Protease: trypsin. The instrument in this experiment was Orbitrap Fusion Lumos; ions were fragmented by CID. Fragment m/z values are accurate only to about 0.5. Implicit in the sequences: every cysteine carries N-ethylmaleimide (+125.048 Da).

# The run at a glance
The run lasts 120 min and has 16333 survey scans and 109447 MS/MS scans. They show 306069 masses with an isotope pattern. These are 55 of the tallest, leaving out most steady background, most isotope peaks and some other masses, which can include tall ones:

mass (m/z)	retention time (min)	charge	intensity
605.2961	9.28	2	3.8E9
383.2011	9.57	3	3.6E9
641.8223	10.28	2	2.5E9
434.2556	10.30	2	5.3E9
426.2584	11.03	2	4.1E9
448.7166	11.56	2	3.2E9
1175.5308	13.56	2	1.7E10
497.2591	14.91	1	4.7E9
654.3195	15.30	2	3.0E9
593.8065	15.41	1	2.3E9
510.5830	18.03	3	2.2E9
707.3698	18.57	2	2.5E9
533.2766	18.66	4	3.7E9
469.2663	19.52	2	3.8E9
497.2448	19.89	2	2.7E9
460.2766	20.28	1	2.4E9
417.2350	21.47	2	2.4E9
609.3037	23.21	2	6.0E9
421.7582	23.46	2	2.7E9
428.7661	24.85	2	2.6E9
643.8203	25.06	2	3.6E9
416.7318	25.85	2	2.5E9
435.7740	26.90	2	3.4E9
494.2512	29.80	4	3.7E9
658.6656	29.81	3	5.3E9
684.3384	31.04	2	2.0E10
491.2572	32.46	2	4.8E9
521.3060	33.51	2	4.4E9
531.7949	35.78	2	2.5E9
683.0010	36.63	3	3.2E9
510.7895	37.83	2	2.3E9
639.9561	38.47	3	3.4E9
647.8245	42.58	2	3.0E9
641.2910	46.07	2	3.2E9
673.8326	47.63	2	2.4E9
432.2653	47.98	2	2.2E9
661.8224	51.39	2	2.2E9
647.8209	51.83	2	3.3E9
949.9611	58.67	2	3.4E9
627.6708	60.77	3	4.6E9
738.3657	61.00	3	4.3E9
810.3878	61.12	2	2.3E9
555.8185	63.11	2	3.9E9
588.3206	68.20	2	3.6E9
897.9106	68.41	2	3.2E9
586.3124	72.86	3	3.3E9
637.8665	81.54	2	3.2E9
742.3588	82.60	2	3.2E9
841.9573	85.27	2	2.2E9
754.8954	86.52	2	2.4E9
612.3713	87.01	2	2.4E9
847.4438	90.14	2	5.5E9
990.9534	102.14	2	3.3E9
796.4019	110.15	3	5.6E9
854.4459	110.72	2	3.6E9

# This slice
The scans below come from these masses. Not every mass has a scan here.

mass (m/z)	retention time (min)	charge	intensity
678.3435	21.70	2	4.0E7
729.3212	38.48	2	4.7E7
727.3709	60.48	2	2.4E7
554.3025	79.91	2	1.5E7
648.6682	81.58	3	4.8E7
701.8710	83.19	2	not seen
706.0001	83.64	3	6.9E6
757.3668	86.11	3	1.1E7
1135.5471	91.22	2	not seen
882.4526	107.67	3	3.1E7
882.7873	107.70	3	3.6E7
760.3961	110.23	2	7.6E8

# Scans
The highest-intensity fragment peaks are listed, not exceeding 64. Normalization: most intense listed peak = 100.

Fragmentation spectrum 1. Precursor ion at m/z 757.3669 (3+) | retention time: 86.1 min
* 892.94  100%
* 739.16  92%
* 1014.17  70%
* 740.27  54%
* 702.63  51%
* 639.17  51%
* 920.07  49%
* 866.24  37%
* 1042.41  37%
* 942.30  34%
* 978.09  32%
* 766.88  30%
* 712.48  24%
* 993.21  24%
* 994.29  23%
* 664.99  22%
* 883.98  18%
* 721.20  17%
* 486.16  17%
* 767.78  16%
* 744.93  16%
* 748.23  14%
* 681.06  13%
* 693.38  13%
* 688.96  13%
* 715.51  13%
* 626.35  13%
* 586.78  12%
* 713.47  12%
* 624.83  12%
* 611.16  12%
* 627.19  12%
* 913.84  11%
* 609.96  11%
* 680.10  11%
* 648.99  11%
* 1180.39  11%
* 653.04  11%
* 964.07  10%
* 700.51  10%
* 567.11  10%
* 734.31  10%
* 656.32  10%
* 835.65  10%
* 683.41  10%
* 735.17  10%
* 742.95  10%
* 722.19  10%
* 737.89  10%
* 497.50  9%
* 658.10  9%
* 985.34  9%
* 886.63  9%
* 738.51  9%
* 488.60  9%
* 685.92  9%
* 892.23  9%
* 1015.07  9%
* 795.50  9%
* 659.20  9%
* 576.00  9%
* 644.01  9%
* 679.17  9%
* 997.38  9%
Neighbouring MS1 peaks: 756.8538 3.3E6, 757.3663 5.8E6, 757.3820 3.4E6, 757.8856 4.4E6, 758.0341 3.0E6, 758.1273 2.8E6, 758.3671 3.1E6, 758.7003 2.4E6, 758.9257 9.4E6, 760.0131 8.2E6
ID: GEEAVPHSWPWQVSLQYEK
Posterior probability: 0.99
Peak assignments:
* 892.94  100% <y14^2>
* 739.16  92% <?>
* 1014.17  70% <?>
* 740.27  54% <?>
* 702.63  51% <b12^2>
* 639.17  51% <y10^2>
* 920.07  49% <?>
* 866.24  37% <y7>
* 1042.41  37% <y17^2>
* 942.30  34% <y15^2>
* 978.09  32% <y16^2>
* 766.88  30% <?>
* 712.48  24% <?>
* 993.21  24% <b9>
* 994.29  23% <y8>
* 664.99  22% <?>
* 883.98  18% <?>
* 721.20  17% <?>
* 486.16  17% <?>
* 767.78  16% <?>
* 744.93  16% <?>
* 748.23  14% <?>
* 681.06  13% <?>
* 693.38  13% <?>
* 688.96  13% <?>
* 715.51  13% <?>
* 626.35  13% <?>
* 586.78  12% <?>
* 713.47  12% <?>
* 624.83  12% <?>
* 611.16  12% <?>
* 627.19  12% <?>
* 913.84  11% <?>
* 609.96  11% <?>
* 680.10  11% <y5>
* 648.99  11% <?>
* 1180.39  11% <y9>
* 653.04  11% <?>
* 964.07  10% <?>
* 700.51  10% <?>
* 567.11  10% <y4>
* 734.31  10% <?>
* 656.32  10% <?>
* 835.65  10% <?>
* 683.41  10% <?>
* 735.17  10% <?>
* 742.95  10% <?>
* 722.19  10% <?>
* 737.89  10% <?>
* 497.50  9% <b9^2 or y8^2>
* 658.10  9% <?>
* 985.34  9% <?>
* 886.63  9% <?>
* 738.51  9% <?>
* 488.60  9% <?>
* 685.92  9% <?>
* 892.23  9% <?>
* 1015.07  9% <?>
* 795.50  9% <?>
* 659.20  9% <?>
* 576.00  9% <?>
* 644.01  9% <?>
* 679.17  9% <?>
* 997.38  9% <?>

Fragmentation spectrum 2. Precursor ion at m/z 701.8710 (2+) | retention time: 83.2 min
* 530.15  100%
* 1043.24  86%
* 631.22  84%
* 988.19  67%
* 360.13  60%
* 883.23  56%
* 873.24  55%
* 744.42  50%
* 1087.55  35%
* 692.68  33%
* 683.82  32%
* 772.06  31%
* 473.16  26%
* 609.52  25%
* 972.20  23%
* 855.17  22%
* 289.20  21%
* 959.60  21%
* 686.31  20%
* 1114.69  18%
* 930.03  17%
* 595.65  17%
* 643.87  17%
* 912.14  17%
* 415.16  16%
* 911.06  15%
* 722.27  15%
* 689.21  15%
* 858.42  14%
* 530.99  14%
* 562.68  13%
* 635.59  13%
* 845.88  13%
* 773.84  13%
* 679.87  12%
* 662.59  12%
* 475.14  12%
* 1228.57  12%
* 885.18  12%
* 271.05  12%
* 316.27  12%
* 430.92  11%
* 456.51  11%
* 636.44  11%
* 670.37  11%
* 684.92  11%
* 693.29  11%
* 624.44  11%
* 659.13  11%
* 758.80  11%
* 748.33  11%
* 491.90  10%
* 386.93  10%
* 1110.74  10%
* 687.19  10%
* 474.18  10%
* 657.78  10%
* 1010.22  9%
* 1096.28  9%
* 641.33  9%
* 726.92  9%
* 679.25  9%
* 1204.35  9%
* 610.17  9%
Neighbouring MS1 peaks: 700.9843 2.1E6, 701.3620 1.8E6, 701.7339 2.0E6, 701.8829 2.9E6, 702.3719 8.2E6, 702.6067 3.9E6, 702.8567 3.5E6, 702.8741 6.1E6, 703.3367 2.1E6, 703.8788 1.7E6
ID: LAMVDELTGIANR
Posterior probability: 0.99
Peak assignments:
* 530.15  100% <y5 or b5>
* 1043.24  86% <b10>
* 631.22  84% <y6>
* 988.19  67% <y9>
* 360.13  60% <y3>
* 883.23  56% <?>
* 873.24  55% <y8 or b8>
* 744.42  50% <y7>
* 1087.55  35% <y10>
* 692.68  33% <precursor-18^2>
* 683.82  32% <?>
* 772.06  31% <b7>
* 473.16  26% <y4>
* 609.52  25% <?>
* 972.20  23% <?>
* 855.17  22% <?>
* 289.20  21% <y2>
* 959.60  21% <?>
* 686.31  20% <?>
* 1114.69  18% <?>
* 930.03  17% <?>
* 595.65  17% <?>
* 643.87  17% <?>
* 912.14  17% <?>
* 415.16  16% <b4>
* 911.06  15% <?>
* 722.27  15% <?>
* 689.21  15% <?>
* 858.42  14% <?>
* 530.99  14% <?>
* 562.68  13% <?>
* 635.59  13% <?>
* 845.88  13% <?>
* 773.84  13% <?>
* 679.87  12% <?>
* 662.59  12% <?>
* 475.14  12% <?>
* 1228.57  12% <b12>
* 885.18  12% <?>
* 271.05  12% <y2-18>
* 316.27  12% <y6^2 or b3>
* 430.92  11% <?>
* 456.51  11% <?>
* 636.44  11% <?>
* 670.37  11% <?>
* 684.92  11% <?>
* 693.29  11% <?>
* 624.44  11% <?>
* 659.13  11% <b6>
* 758.80  11% <?>
* 748.33  11% <?>
* 491.90  10% <?>
* 386.93  10% <?>
* 1110.74  10% <?>
* 687.19  10% <?>
* 474.18  10% <y4 13C>
* 657.78  10% <?>
* 1010.22  9% <?>
* 1096.28  9% <?>
* 641.33  9% <?>
* 726.92  9% <?>
* 679.25  9% <?>
* 1204.35  9% <?>
* 610.17  9% <?>

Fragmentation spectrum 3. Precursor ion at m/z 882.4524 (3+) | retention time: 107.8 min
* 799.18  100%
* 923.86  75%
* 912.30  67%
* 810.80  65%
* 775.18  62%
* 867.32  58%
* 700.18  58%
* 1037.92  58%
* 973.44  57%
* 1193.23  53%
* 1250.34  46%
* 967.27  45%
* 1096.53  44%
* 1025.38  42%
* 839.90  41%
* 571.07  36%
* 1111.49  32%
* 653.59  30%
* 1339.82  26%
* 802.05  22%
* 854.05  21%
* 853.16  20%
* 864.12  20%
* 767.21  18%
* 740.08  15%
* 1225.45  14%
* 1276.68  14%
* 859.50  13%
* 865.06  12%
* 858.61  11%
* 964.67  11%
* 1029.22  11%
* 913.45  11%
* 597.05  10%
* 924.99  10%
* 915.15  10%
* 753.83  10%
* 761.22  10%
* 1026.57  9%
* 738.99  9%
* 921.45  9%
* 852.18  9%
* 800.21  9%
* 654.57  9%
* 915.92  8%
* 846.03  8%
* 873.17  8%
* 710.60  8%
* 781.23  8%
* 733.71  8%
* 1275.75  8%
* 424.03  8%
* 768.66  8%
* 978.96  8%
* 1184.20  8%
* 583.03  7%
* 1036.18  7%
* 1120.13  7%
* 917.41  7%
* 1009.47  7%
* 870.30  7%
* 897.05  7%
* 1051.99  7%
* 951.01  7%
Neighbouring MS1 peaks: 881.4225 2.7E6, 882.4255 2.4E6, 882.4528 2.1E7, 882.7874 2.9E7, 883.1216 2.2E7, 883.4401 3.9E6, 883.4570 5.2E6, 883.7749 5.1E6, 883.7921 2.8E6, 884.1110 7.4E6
ID: LPERDEINPEINEALIVEFYNK
Posterior probability: 0.99
Peak assignments:
* 799.18  100% <y6>
* 923.86  75% <b16^2>
* 912.30  67% <y7>
* 810.80  65% <b14^2>
* 775.18  62% <b13^2>
* 867.32  58% <b15^2>
* 700.18  58% <y5>
* 1037.92  58% <b18^2>
* 973.44  57% <b17^2>
* 1193.23  53% <b20^2>
* 1250.34  46% <b21^2>
* 967.27  45% <b8>
* 1096.53  44% <y9>
* 1025.38  42% <y8>
* 839.90  41% <y14^2>
* 571.07  36% <y4>
* 1111.49  32% <b19^2>
* 653.59  30% <b11^2>
* 1339.82  26% <?>
* 802.05  22% <?>
* 854.05  21% <?>
* 853.16  20% <b7>
* 864.12  20% <?>
* 767.21  18% <?>
* 740.08  15% <b6>
* 1225.45  14% <y10>
* 1276.68  14% <?>
* 859.50  13% <?>
* 865.06  12% <?>
* 858.61  11% <?>
* 964.67  11% <?>
* 1029.22  11% <?>
* 913.45  11% <y7 13C>
* 597.05  10% <b10^2>
* 924.99  10% <?>
* 915.15  10% <?>
* 753.83  10% <?>
* 761.22  10% <?>
* 1026.57  9% <y8 13C>
* 738.99  9% <?>
* 921.45  9% <?>
* 852.18  9% <?>
* 800.21  9% <y6 13C>
* 654.57  9% <?>
* 915.92  8% <?>
* 846.03  8% <?>
* 873.17  8% <?>
* 710.60  8% <b12^2>
* 781.23  8% <y6-18>
* 733.71  8% <?>
* 1275.75  8% <?>
* 424.03  8% <y3>
* 768.66  8% <?>
* 978.96  8% <?>
* 1184.20  8% <?>
* 583.03  7% <a5>
* 1036.18  7% <?>
* 1120.13  7% <?>
* 917.41  7% <?>
* 1009.47  7% <?>
* 870.30  7% <?>
* 897.05  7% <y15^2>
* 1051.99  7% <?>
* 951.01  7% <?>

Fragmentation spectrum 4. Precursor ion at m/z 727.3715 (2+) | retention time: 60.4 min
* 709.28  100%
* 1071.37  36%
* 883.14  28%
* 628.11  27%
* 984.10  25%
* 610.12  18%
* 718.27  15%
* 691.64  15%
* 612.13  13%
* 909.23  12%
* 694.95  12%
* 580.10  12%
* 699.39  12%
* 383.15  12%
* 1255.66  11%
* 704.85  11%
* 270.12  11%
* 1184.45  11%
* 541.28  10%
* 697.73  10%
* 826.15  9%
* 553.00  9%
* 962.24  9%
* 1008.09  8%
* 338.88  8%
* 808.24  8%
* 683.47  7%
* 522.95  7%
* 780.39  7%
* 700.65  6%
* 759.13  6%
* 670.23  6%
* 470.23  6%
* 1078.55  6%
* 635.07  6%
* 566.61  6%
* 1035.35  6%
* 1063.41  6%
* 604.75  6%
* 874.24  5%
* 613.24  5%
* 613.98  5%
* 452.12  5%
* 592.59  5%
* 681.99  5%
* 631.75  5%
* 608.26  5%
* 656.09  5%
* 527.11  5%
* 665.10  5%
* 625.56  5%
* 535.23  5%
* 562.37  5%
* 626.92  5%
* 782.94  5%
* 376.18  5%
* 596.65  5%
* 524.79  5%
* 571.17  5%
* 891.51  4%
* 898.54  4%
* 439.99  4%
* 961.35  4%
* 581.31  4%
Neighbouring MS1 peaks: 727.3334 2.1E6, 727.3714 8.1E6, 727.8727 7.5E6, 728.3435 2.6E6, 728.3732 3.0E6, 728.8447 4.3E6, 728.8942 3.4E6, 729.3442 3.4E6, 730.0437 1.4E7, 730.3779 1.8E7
ID: VVALSTGDMGFSAAK
Posterior probability: 0.98
Peak assignments:
* 709.28  100% <?>
* 1071.37  36% <y11>
* 883.14  28% <y9>
* 628.11  27% <b7 or y13^2>
* 984.10  25% <y10>
* 610.12  18% <b7-18>
* 718.27  15% <precursor-18^2>
* 691.64  15% <?>
* 612.13  13% <?>
* 909.23  12% <?>
* 694.95  12% <?>
* 580.10  12% <y6>
* 699.39  12% <?>
* 383.15  12% <b4>
* 1255.66  11% <y13>
* 704.85  11% <?>
* 270.12  11% <b3>
* 1184.45  11% <y12>
* 541.28  10% <?>
* 697.73  10% <?>
* 826.15  9% <y8>
* 553.00  9% <b6-18>
* 962.24  9% <?>
* 1008.09  8% <?>
* 338.88  8% <?>
* 808.24  8% <y8-18>
* 683.47  7% <?>
* 522.95  7% <y5>
* 780.39  7% <?>
* 700.65  6% <?>
* 759.13  6% <?>
* 670.23  6% <?>
* 470.23  6% <b5>
* 1078.55  6% <b11>
* 635.07  6% <?>
* 566.61  6% <?>
* 1035.35  6% <?>
* 1063.41  6% <?>
* 604.75  6% <?>
* 874.24  5% <b9>
* 613.24  5% <?>
* 613.98  5% <?>
* 452.12  5% <b5-18>
* 592.59  5% <y12^2>
* 681.99  5% <?>
* 631.75  5% <?>
* 608.26  5% <?>
* 656.09  5% <?>
* 527.11  5% <?>
* 665.10  5% <?>
* 625.56  5% <?>
* 535.23  5% <?>
* 562.37  5% <?>
* 626.92  5% <?>
* 782.94  5% <?>
* 376.18  5% <y4>
* 596.65  5% <?>
* 524.79  5% <?>
* 571.17  5% <b6>
* 891.51  4% <?>
* 898.54  4% <?>
* 439.99  4% <?>
* 961.35  4% <?>
* 581.31  4% <?>

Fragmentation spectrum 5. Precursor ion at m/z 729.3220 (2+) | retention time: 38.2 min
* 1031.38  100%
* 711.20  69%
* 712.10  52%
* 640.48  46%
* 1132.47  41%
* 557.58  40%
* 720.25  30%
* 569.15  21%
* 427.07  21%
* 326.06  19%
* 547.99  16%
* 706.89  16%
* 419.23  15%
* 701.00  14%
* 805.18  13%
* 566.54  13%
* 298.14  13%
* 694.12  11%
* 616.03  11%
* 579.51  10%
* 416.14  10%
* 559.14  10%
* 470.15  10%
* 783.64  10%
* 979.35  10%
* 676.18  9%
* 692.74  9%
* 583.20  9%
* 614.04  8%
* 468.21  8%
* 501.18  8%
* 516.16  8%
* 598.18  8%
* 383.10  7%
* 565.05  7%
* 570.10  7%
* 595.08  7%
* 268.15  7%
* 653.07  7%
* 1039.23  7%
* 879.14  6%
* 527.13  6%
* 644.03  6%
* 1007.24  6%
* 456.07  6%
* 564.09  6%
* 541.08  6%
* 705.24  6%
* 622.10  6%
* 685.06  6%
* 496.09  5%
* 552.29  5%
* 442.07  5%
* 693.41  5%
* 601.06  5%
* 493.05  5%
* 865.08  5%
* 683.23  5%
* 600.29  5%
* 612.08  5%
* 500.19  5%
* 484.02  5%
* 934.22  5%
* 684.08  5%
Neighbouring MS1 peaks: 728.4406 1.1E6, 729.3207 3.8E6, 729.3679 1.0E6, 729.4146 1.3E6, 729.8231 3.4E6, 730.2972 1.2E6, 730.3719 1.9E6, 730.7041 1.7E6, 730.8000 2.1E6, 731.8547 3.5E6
ID: PCTPEEQEPFR
Posterior probability: 0.99
Peak assignments:
* 1031.38  100% <y8>
* 711.20  69% <?>
* 712.10  52% <?>
* 640.48  46% <?>
* 1132.47  41% <y9>
* 557.58  40% <?>
* 720.25  30% <precursor-18^2>
* 569.15  21% <?>
* 427.07  21% <b3>
* 326.06  19% <b2>
* 547.99  16% <?>
* 706.89  16% <?>
* 419.23  15% <y3>
* 701.00  14% <?>
* 805.18  13% <y6>
* 566.54  13% <?>
* 298.14  13% <a2>
* 694.12  11% <?>
* 616.03  11% <?>
* 579.51  10% <?>
* 416.14  10% <?>
* 559.14  10% <?>
* 470.15  10% <?>
* 783.64  10% <?>
* 979.35  10% <?>
* 676.18  9% <y5>
* 692.74  9% <?>
* 583.20  9% <?>
* 614.04  8% <?>
* 468.21  8% <?>
* 501.18  8% <?>
* 516.16  8% <y8^2>
* 598.18  8% <?>
* 383.10  7% <?>
* 565.05  7% <?>
* 570.10  7% <?>
* 595.08  7% <?>
* 268.15  7% <?>
* 653.07  7% <b5>
* 1039.23  7% <b8>
* 879.14  6% <?>
* 527.13  6% <?>
* 644.03  6% <?>
* 1007.24  6% <?>
* 456.07  6% <?>
* 564.09  6% <?>
* 541.08  6% <?>
* 705.24  6% <?>
* 622.10  6% <?>
* 685.06  6% <?>
* 496.09  5% <a4>
* 552.29  5% <?>
* 442.07  5% <?>
* 693.41  5% <?>
* 601.06  5% <?>
* 493.05  5% <?>
* 865.08  5% <?>
* 683.23  5% <?>
* 600.29  5% <?>
* 612.08  5% <?>
* 500.19  5% <?>
* 484.02  5% <?>
* 934.22  5% <?>
* 684.08  5% <?>

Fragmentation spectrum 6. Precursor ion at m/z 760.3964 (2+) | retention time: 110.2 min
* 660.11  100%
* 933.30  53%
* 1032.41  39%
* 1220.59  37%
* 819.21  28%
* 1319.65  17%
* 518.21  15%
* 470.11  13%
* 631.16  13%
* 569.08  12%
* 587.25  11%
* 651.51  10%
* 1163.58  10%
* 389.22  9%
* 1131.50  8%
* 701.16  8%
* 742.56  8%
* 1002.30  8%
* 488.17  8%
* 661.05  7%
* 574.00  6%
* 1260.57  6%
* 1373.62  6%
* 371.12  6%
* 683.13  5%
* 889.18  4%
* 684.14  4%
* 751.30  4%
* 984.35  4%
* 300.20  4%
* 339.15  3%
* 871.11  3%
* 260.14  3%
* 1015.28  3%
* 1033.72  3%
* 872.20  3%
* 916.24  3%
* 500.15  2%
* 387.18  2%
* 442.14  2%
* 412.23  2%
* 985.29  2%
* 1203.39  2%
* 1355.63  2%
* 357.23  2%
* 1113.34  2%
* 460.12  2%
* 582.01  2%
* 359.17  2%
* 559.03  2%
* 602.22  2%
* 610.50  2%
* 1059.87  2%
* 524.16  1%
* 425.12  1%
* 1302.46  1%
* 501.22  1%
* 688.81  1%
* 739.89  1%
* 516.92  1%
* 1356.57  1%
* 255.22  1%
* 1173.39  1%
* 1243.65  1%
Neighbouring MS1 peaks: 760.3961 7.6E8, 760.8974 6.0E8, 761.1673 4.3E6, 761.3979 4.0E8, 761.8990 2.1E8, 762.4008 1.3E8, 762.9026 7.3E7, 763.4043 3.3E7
ID: TVVGMVNGMLEELK
Posterior probability: 0.99
Peak assignments:
* 660.11  100% <y12^2>
* 933.30  53% <y8>
* 1032.41  39% <y9>
* 1220.59  37% <y11>
* 819.21  28% <y7>
* 1319.65  17% <y12>
* 518.21  15% <y4>
* 470.11  13% <b5-18>
* 631.16  13% <y5>
* 569.08  12% <?>
* 587.25  11% <b6>
* 651.51  10% <y12-18^2>
* 1163.58  10% <y10>
* 389.22  9% <y3>
* 1131.50  8% <b11>
* 701.16  8% <b7>
* 742.56  8% <?>
* 1002.30  8% <b10>
* 488.17  8% <b5>
* 661.05  7% <?>
* 574.00  6% <?>
* 1260.57  6% <b12>
* 1373.62  6% <b13>
* 371.12  6% <y3-18>
* 683.13  5% <?>
* 889.18  4% <?>
* 684.14  4% <?>
* 751.30  4% <precursor-18^2>
* 984.35  4% <b10-18>
* 300.20  4% <b3>
* 339.15  3% <b4-18>
* 871.11  3% <?>
* 260.14  3% <y2>
* 1015.28  3% <?>
* 1033.72  3% <?>
* 872.20  3% <?>
* 916.24  3% <?>
* 500.15  2% <y4-18>
* 387.18  2% <?>
* 442.14  2% <?>
* 412.23  2% <?>
* 985.29  2% <b10-18 13C>
* 1203.39  2% <?>
* 1355.63  2% <b13-18>
* 357.23  2% <b4>
* 1113.34  2% <?>
* 460.12  2% <?>
* 582.01  2% <?>
* 359.17  2% <?>
* 559.03  2% <?>
* 602.22  2% <?>
* 610.50  2% <?>
* 1059.87  2% <?>
* 524.16  1% <?>
* 425.12  1% <?>
* 1302.46  1% <?>
* 501.22  1% <?>
* 688.81  1% <?>
* 739.89  1% <?>
* 516.92  1% <?>
* 1356.57  1% <?>
* 255.22  1% <?>
* 1173.39  1% <?>
* 1243.65  1% <?>

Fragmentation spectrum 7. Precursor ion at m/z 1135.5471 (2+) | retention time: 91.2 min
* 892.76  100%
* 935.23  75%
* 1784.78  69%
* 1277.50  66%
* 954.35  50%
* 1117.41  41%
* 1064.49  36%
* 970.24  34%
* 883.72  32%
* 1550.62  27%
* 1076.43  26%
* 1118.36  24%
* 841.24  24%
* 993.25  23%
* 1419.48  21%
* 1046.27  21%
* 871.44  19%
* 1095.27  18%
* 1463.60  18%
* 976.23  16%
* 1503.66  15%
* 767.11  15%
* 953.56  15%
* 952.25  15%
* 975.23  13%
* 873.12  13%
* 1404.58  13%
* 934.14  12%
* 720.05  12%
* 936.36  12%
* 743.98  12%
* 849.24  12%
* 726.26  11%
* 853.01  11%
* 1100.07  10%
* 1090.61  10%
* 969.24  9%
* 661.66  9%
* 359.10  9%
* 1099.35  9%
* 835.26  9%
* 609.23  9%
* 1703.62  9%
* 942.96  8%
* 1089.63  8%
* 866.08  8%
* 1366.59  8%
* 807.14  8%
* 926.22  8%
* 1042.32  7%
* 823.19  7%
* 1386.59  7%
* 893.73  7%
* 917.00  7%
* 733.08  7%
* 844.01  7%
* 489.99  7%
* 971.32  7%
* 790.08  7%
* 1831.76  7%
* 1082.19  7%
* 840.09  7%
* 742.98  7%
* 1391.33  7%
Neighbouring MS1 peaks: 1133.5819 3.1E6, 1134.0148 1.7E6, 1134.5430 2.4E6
The same neutral mass as scan 1, in a different charge state, but 5 min later. The peaks in common include scan 1's b9, y14^2 and y17^2.
ID: GEEAVPHSWPWQVSLQYEK
Posterior probability: 0.99
Peak assignments:
* 892.76  100% <y14^2>
* 935.23  75% <?>
* 1784.78  69% <y14>
* 1277.50  66% <y10>
* 954.35  50% <?>
* 1117.41  41% <?>
* 1064.49  36% <?>
* 970.24  34% <?>
* 883.72  32% <?>
* 1550.62  27% <y12>
* 1076.43  26% <?>
* 1118.36  24% <?>
* 841.24  24% <?>
* 993.25  23% <b9>
* 1419.48  21% <?>
* 1046.27  21% <?>
* 871.44  19% <?>
* 1095.27  18% <?>
* 1463.60  18% <y11>
* 976.23  16% <?>
* 1503.66  15% <b13>
* 767.11  15% <?>
* 953.56  15% <?>
* 952.25  15% <?>
* 975.23  13% <b9-18>
* 873.12  13% <?>
* 1404.58  13% <b12>
* 934.14  12% <?>
* 720.05  12% <?>
* 936.36  12% <?>
* 743.98  12% <?>
* 849.24  12% <y7-17>
* 726.26  11% <?>
* 853.01  11% <?>
* 1100.07  10% <?>
* 1090.61  10% <?>
* 969.24  9% <?>
* 661.66  9% <?>
* 359.10  9% <a4>
* 1099.35  9% <?>
* 835.26  9% <y13-18^2>
* 609.23  9% <?>
* 1703.62  9% <b15>
* 942.96  8% <?>
* 1089.63  8% <?>
* 866.08  8% <?>
* 1366.59  8% <?>
* 807.14  8% <b8>
* 926.22  8% <?>
* 1042.32  7% <y17^2>
* 823.19  7% <?>
* 1386.59  7% <b12-18>
* 893.73  7% <?>
* 917.00  7% <?>
* 733.08  7% <?>
* 844.01  7% <?>
* 489.99  7% <?>
* 971.32  7% <?>
* 790.08  7% <?>
* 1831.76  7% <b16>
* 1082.19  7% <?>
* 840.09  7% <?>
* 742.98  7% <?>
* 1391.33  7% <?>

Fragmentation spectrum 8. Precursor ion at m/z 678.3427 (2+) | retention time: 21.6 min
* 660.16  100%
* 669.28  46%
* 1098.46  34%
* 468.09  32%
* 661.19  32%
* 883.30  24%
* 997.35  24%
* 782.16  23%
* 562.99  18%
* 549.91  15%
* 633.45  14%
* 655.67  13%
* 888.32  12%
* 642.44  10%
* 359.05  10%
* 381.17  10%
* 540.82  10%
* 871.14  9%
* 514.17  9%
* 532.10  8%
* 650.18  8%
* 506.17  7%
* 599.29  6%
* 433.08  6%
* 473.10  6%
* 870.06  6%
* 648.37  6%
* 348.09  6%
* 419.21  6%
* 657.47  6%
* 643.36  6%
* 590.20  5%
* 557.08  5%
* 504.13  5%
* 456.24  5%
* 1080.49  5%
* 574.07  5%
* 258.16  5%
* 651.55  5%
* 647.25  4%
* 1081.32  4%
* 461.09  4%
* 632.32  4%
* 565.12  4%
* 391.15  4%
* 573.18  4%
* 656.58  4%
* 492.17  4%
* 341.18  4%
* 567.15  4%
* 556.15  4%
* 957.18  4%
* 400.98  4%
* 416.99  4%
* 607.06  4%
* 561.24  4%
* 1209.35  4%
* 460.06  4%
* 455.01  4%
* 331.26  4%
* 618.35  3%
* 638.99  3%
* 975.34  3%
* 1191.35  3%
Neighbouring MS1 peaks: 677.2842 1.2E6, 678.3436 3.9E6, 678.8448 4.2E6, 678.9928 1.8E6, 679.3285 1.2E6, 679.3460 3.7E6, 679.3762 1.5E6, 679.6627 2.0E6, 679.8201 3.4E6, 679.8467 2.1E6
ID: TGVTNTTNVSFSK
Posterior probability: 0.99
Peak assignments:
* 660.16  100% <?>
* 669.28  46% <precursor-18^2>
* 1098.46  34% <y10>
* 468.09  32% <y4>
* 661.19  32% <?>
* 883.30  24% <y8>
* 997.35  24% <y9>
* 782.16  23% <y7>
* 562.99  18% <?>
* 549.91  15% <y10^2>
* 633.45  14% <?>
* 655.67  13% <?>
* 888.32  12% <b9>
* 642.44  10% <?>
* 359.05  10% <b4>
* 381.17  10% <y3>
* 540.82  10% <y10-18^2>
* 871.14  9% <?>
* 514.17  9% <?>
* 532.10  8% <?>
* 650.18  8% <?>
* 506.17  7% <?>
* 599.29  6% <y11^2>
* 433.08  6% <?>
* 473.10  6% <b5>
* 870.06  6% <?>
* 648.37  6% <?>
* 348.09  6% <?>
* 419.21  6% <?>
* 657.47  6% <?>
* 643.36  6% <?>
* 590.20  5% <?>
* 557.08  5% <b6-17>
* 504.13  5% <?>
* 456.24  5% <?>
* 1080.49  5% <y10-18>
* 574.07  5% <b6>
* 258.16  5% <b3>
* 651.55  5% <?>
* 647.25  4% <a7>
* 1081.32  4% <?>
* 461.09  4% <?>
* 632.32  4% <?>
* 565.12  4% <?>
* 391.15  4% <?>
* 573.18  4% <?>
* 656.58  4% <?>
* 492.17  4% <?>
* 341.18  4% <?>
* 567.15  4% <y5>
* 556.15  4% <b6-18>
* 957.18  4% <?>
* 400.98  4% <?>
* 416.99  4% <?>
* 607.06  4% <?>
* 561.24  4% <?>
* 1209.35  4% <b12>
* 460.06  4% <?>
* 455.01  4% <b5-18>
* 331.26  4% <?>
* 618.35  3% <?>
* 638.99  3% <?>
* 975.34  3% <b10>
* 1191.35  3% <b12-18>

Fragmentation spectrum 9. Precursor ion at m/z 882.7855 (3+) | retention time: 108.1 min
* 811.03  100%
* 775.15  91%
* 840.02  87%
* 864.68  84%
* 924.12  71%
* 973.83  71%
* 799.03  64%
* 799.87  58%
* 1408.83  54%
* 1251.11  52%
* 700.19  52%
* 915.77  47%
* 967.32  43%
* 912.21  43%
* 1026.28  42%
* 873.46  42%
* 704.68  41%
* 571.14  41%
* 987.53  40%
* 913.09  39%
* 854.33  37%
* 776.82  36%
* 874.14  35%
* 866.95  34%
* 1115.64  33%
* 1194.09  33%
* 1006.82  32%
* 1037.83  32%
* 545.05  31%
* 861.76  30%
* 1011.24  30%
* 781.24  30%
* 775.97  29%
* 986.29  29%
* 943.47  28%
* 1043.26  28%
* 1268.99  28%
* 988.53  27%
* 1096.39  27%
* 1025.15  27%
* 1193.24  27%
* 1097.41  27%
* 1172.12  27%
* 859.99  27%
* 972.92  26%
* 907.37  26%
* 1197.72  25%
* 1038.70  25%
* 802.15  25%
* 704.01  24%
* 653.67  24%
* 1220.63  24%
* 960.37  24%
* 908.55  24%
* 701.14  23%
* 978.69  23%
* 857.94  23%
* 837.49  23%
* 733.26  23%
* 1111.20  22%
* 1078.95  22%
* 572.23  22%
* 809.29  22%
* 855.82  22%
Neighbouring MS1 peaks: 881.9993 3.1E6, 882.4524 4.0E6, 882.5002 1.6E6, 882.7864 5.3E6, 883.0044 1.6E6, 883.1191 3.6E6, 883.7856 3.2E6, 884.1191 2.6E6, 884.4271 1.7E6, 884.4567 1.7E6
ID: LPERDEINPEINEALIVEFYNK with an M+1 precursor
Posterior probability: 0.90
Peak assignments:
* 811.03  100% <b14^2>
* 775.15  91% <b13^2>
* 840.02  87% <y14^2>
* 864.68  84% <?>
* 924.12  71% <b16^2>
* 973.83  71% <b17^2>
* 799.03  64% <y6>
* 799.87  58% <?>
* 1408.83  54% <?>
* 1251.11  52% <?>
* 700.19  52% <y5>
* 915.77  47% <?>
* 967.32  43% <b8>
* 912.21  43% <y7>
* 1026.28  42% <?>
* 873.46  42% <?>
* 704.68  41% <?>
* 571.14  41% <y4>
* 987.53  40% <?>
* 913.09  39% <?>
* 854.33  37% <?>
* 776.82  36% <?>
* 874.14  35% <?>
* 866.95  34% <?>
* 1115.64  33% <?>
* 1194.09  33% <?>
* 1006.82  32% <?>
* 1037.83  32% <b18^2>
* 545.05  31% <?>
* 861.76  30% <?>
* 1011.24  30% <?>
* 781.24  30% <y6-18>
* 775.97  29% <?>
* 986.29  29% <?>
* 943.47  28% <?>
* 1043.26  28% <?>
* 1268.99  28% <?>
* 988.53  27% <?>
* 1096.39  27% <y9>
* 1025.15  27% <?>
* 1193.24  27% <b20^2 or b10>
* 1097.41  27% <?>
* 1172.12  27% <?>
* 859.99  27% <?>
* 972.92  26% <?>
* 907.37  26% <?>
* 1197.72  25% <?>
* 1038.70  25% <?>
* 802.15  25% <?>
* 704.01  24% <?>
* 653.67  24% <b11^2>
* 1220.63  24% <?>
* 960.37  24% <?>
* 908.55  24% <?>
* 701.14  23% <y5 13C>
* 978.69  23% <?>
* 857.94  23% <?>
* 837.49  23% <?>
* 733.26  23% <?>
* 1111.20  22% <?>
* 1078.95  22% <?>
* 572.23  22% <?>
* 809.29  22% <?>
* 855.82  22% <?>

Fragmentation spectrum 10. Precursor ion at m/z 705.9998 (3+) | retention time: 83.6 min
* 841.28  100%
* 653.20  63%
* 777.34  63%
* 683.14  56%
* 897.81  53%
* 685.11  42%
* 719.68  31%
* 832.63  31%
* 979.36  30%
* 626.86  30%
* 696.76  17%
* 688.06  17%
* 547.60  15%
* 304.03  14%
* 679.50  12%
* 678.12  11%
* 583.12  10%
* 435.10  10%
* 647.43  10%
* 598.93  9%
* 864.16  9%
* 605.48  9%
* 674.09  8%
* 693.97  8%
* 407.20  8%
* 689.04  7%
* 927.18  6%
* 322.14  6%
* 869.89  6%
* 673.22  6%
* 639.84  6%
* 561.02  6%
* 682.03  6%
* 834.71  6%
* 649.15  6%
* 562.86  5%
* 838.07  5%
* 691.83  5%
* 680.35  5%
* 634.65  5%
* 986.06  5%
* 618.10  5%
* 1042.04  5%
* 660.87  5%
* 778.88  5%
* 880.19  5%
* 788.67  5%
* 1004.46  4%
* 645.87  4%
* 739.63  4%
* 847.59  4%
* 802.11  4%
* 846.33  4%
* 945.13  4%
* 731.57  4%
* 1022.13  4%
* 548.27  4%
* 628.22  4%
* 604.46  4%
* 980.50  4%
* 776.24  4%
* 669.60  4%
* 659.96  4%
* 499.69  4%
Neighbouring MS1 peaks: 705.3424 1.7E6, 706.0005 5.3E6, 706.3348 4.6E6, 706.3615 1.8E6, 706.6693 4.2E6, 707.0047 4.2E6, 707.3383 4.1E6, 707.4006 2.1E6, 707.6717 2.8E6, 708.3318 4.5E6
ID: GTYLQDWSAHPDSPLSWR
Posterior probability: 0.99
Peak assignments:
* 841.28  100% <y14^2>
* 653.20  63% <y16^3>
* 777.34  63% <y13^2>
* 683.14  56% <?>
* 897.81  53% <y15^2>
* 685.11  42% <?>
* 719.68  31% <y12^2>
* 832.63  31% <?>
* 979.36  30% <y16^2>
* 626.86  30% <y11^2>
* 696.76  17% <?>
* 688.06  17% <?>
* 547.60  15% <y9^2>
* 304.03  14% <b3-18>
* 679.50  12% <?>
* 678.12  11% <b6>
* 583.12  10% <y10^2>
* 435.10  10% <b4>
* 647.43  10% <?>
* 598.93  9% <y15^3>
* 864.16  9% <b7>
* 605.48  9% <?>
* 674.09  8% <?>
* 693.97  8% <?>
* 407.20  8% <?>
* 689.04  7% <?>
* 927.18  6% <?>
* 322.14  6% <b3>
* 869.89  6% <?>
* 673.22  6% <?>
* 639.84  6% <?>
* 561.02  6% <?>
* 682.03  6% <?>
* 834.71  6% <b15^2>
* 649.15  6% <?>
* 562.86  5% <?>
* 838.07  5% <?>
* 691.83  5% <?>
* 680.35  5% <?>
* 634.65  5% <?>
* 986.06  5% <?>
* 618.10  5% <?>
* 1042.04  5% <?>
* 660.87  5% <?>
* 778.88  5% <?>
* 880.19  5% <?>
* 788.67  5% <?>
* 1004.46  4% <?>
* 645.87  4% <?>
* 739.63  4% <?>
* 847.59  4% <?>
* 802.11  4% <?>
* 846.33  4% <b7-18>
* 945.13  4% <?>
* 731.57  4% <?>
* 1022.13  4% <?>
* 548.27  4% <?>
* 628.22  4% <?>
* 604.46  4% <?>
* 980.50  4% <?>
* 776.24  4% <?>
* 669.60  4% <?>
* 659.96  4% <?>
* 499.69  4% <?>

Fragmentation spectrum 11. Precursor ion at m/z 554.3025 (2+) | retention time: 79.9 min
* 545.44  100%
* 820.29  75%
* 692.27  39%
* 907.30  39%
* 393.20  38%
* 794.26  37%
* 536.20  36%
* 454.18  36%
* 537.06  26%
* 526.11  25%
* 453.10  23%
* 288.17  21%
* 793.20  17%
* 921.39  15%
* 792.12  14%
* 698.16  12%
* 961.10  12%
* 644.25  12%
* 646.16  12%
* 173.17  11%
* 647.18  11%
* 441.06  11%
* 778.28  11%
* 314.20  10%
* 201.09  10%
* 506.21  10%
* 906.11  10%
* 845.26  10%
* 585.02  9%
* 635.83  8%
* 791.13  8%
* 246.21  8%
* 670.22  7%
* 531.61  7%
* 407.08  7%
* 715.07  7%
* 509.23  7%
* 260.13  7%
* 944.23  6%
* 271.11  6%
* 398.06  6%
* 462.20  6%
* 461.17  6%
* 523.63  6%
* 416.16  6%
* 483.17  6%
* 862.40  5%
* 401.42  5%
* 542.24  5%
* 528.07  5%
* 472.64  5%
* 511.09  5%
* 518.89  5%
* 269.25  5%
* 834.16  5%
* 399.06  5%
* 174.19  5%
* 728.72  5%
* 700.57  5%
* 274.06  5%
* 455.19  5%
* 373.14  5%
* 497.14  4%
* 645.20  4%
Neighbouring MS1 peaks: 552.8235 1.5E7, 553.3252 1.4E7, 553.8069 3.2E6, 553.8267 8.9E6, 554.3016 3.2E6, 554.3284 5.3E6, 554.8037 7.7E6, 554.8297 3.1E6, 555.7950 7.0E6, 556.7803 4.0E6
ID: WTQWIFVK
Posterior probability: 0.99
Peak assignments:
* 545.44  100% <precursor-18^2>
* 820.29  75% <y6>
* 692.27  39% <y5>
* 907.30  39% <?>
* 393.20  38% <y3>
* 794.26  37% <?>
* 536.20  36% <?>
* 454.18  36% <?>
* 537.06  26% <?>
* 526.11  25% <?>
* 453.10  23% <?>
* 288.17  21% <b2>
* 793.20  17% <?>
* 921.39  15% <y7>
* 792.12  14% <?>
* 698.16  12% <b5-17>
* 961.10  12% <?>
* 644.25  12% <?>
* 646.16  12% <?>
* 173.17  11% <?>
* 647.18  11% <?>
* 441.06  11% <?>
* 778.28  11% <?>
* 314.20  10% <?>
* 201.09  10% <?>
* 506.21  10% <y4>
* 906.11  10% <?>
* 845.26  10% <b6-17>
* 585.02  9% <b4-17>
* 635.83  8% <?>
* 791.13  8% <?>
* 246.21  8% <y2>
* 670.22  7% <?>
* 531.61  7% <?>
* 407.08  7% <?>
* 715.07  7% <b5>
* 509.23  7% <?>
* 260.13  7% <a2>
* 944.23  6% <b7-17>
* 271.11  6% <?>
* 398.06  6% <b3-18>
* 462.20  6% <?>
* 461.17  6% <y7^2>
* 523.63  6% <?>
* 416.16  6% <b3>
* 483.17  6% <?>
* 862.40  5% <b6>
* 401.42  5% <?>
* 542.24  5% <?>
* 528.07  5% <?>
* 472.64  5% <?>
* 511.09  5% <?>
* 518.89  5% <?>
* 269.25  5% <?>
* 834.16  5% <?>
* 399.06  5% <?>
* 174.19  5% <?>
* 728.72  5% <?>
* 700.57  5% <?>
* 274.06  5% <?>
* 455.19  5% <?>
* 373.14  5% <?>
* 497.14  4% <?>
* 645.20  4% <?>

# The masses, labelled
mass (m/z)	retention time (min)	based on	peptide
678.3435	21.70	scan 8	TGVTNTTNVSFSK
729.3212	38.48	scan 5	PCTPEEQEPFR
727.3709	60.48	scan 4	VVALSTGDMGFSAAK
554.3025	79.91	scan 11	WTQWIFVK
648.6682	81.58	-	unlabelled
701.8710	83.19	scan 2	LAMVDELTGIANR
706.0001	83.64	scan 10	GTYLQDWSAHPDSPLSWR
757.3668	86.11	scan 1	GEEAVPHSWPWQVSLQYEK
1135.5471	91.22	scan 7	GEEAVPHSWPWQVSLQYEK
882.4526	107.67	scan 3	LPERDEINPEINEALIVEFYNK
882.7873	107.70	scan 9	LPERDEINPEINEALIVEFYNK with an M+1 precursor
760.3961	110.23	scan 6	TVVGMVNGMLEELK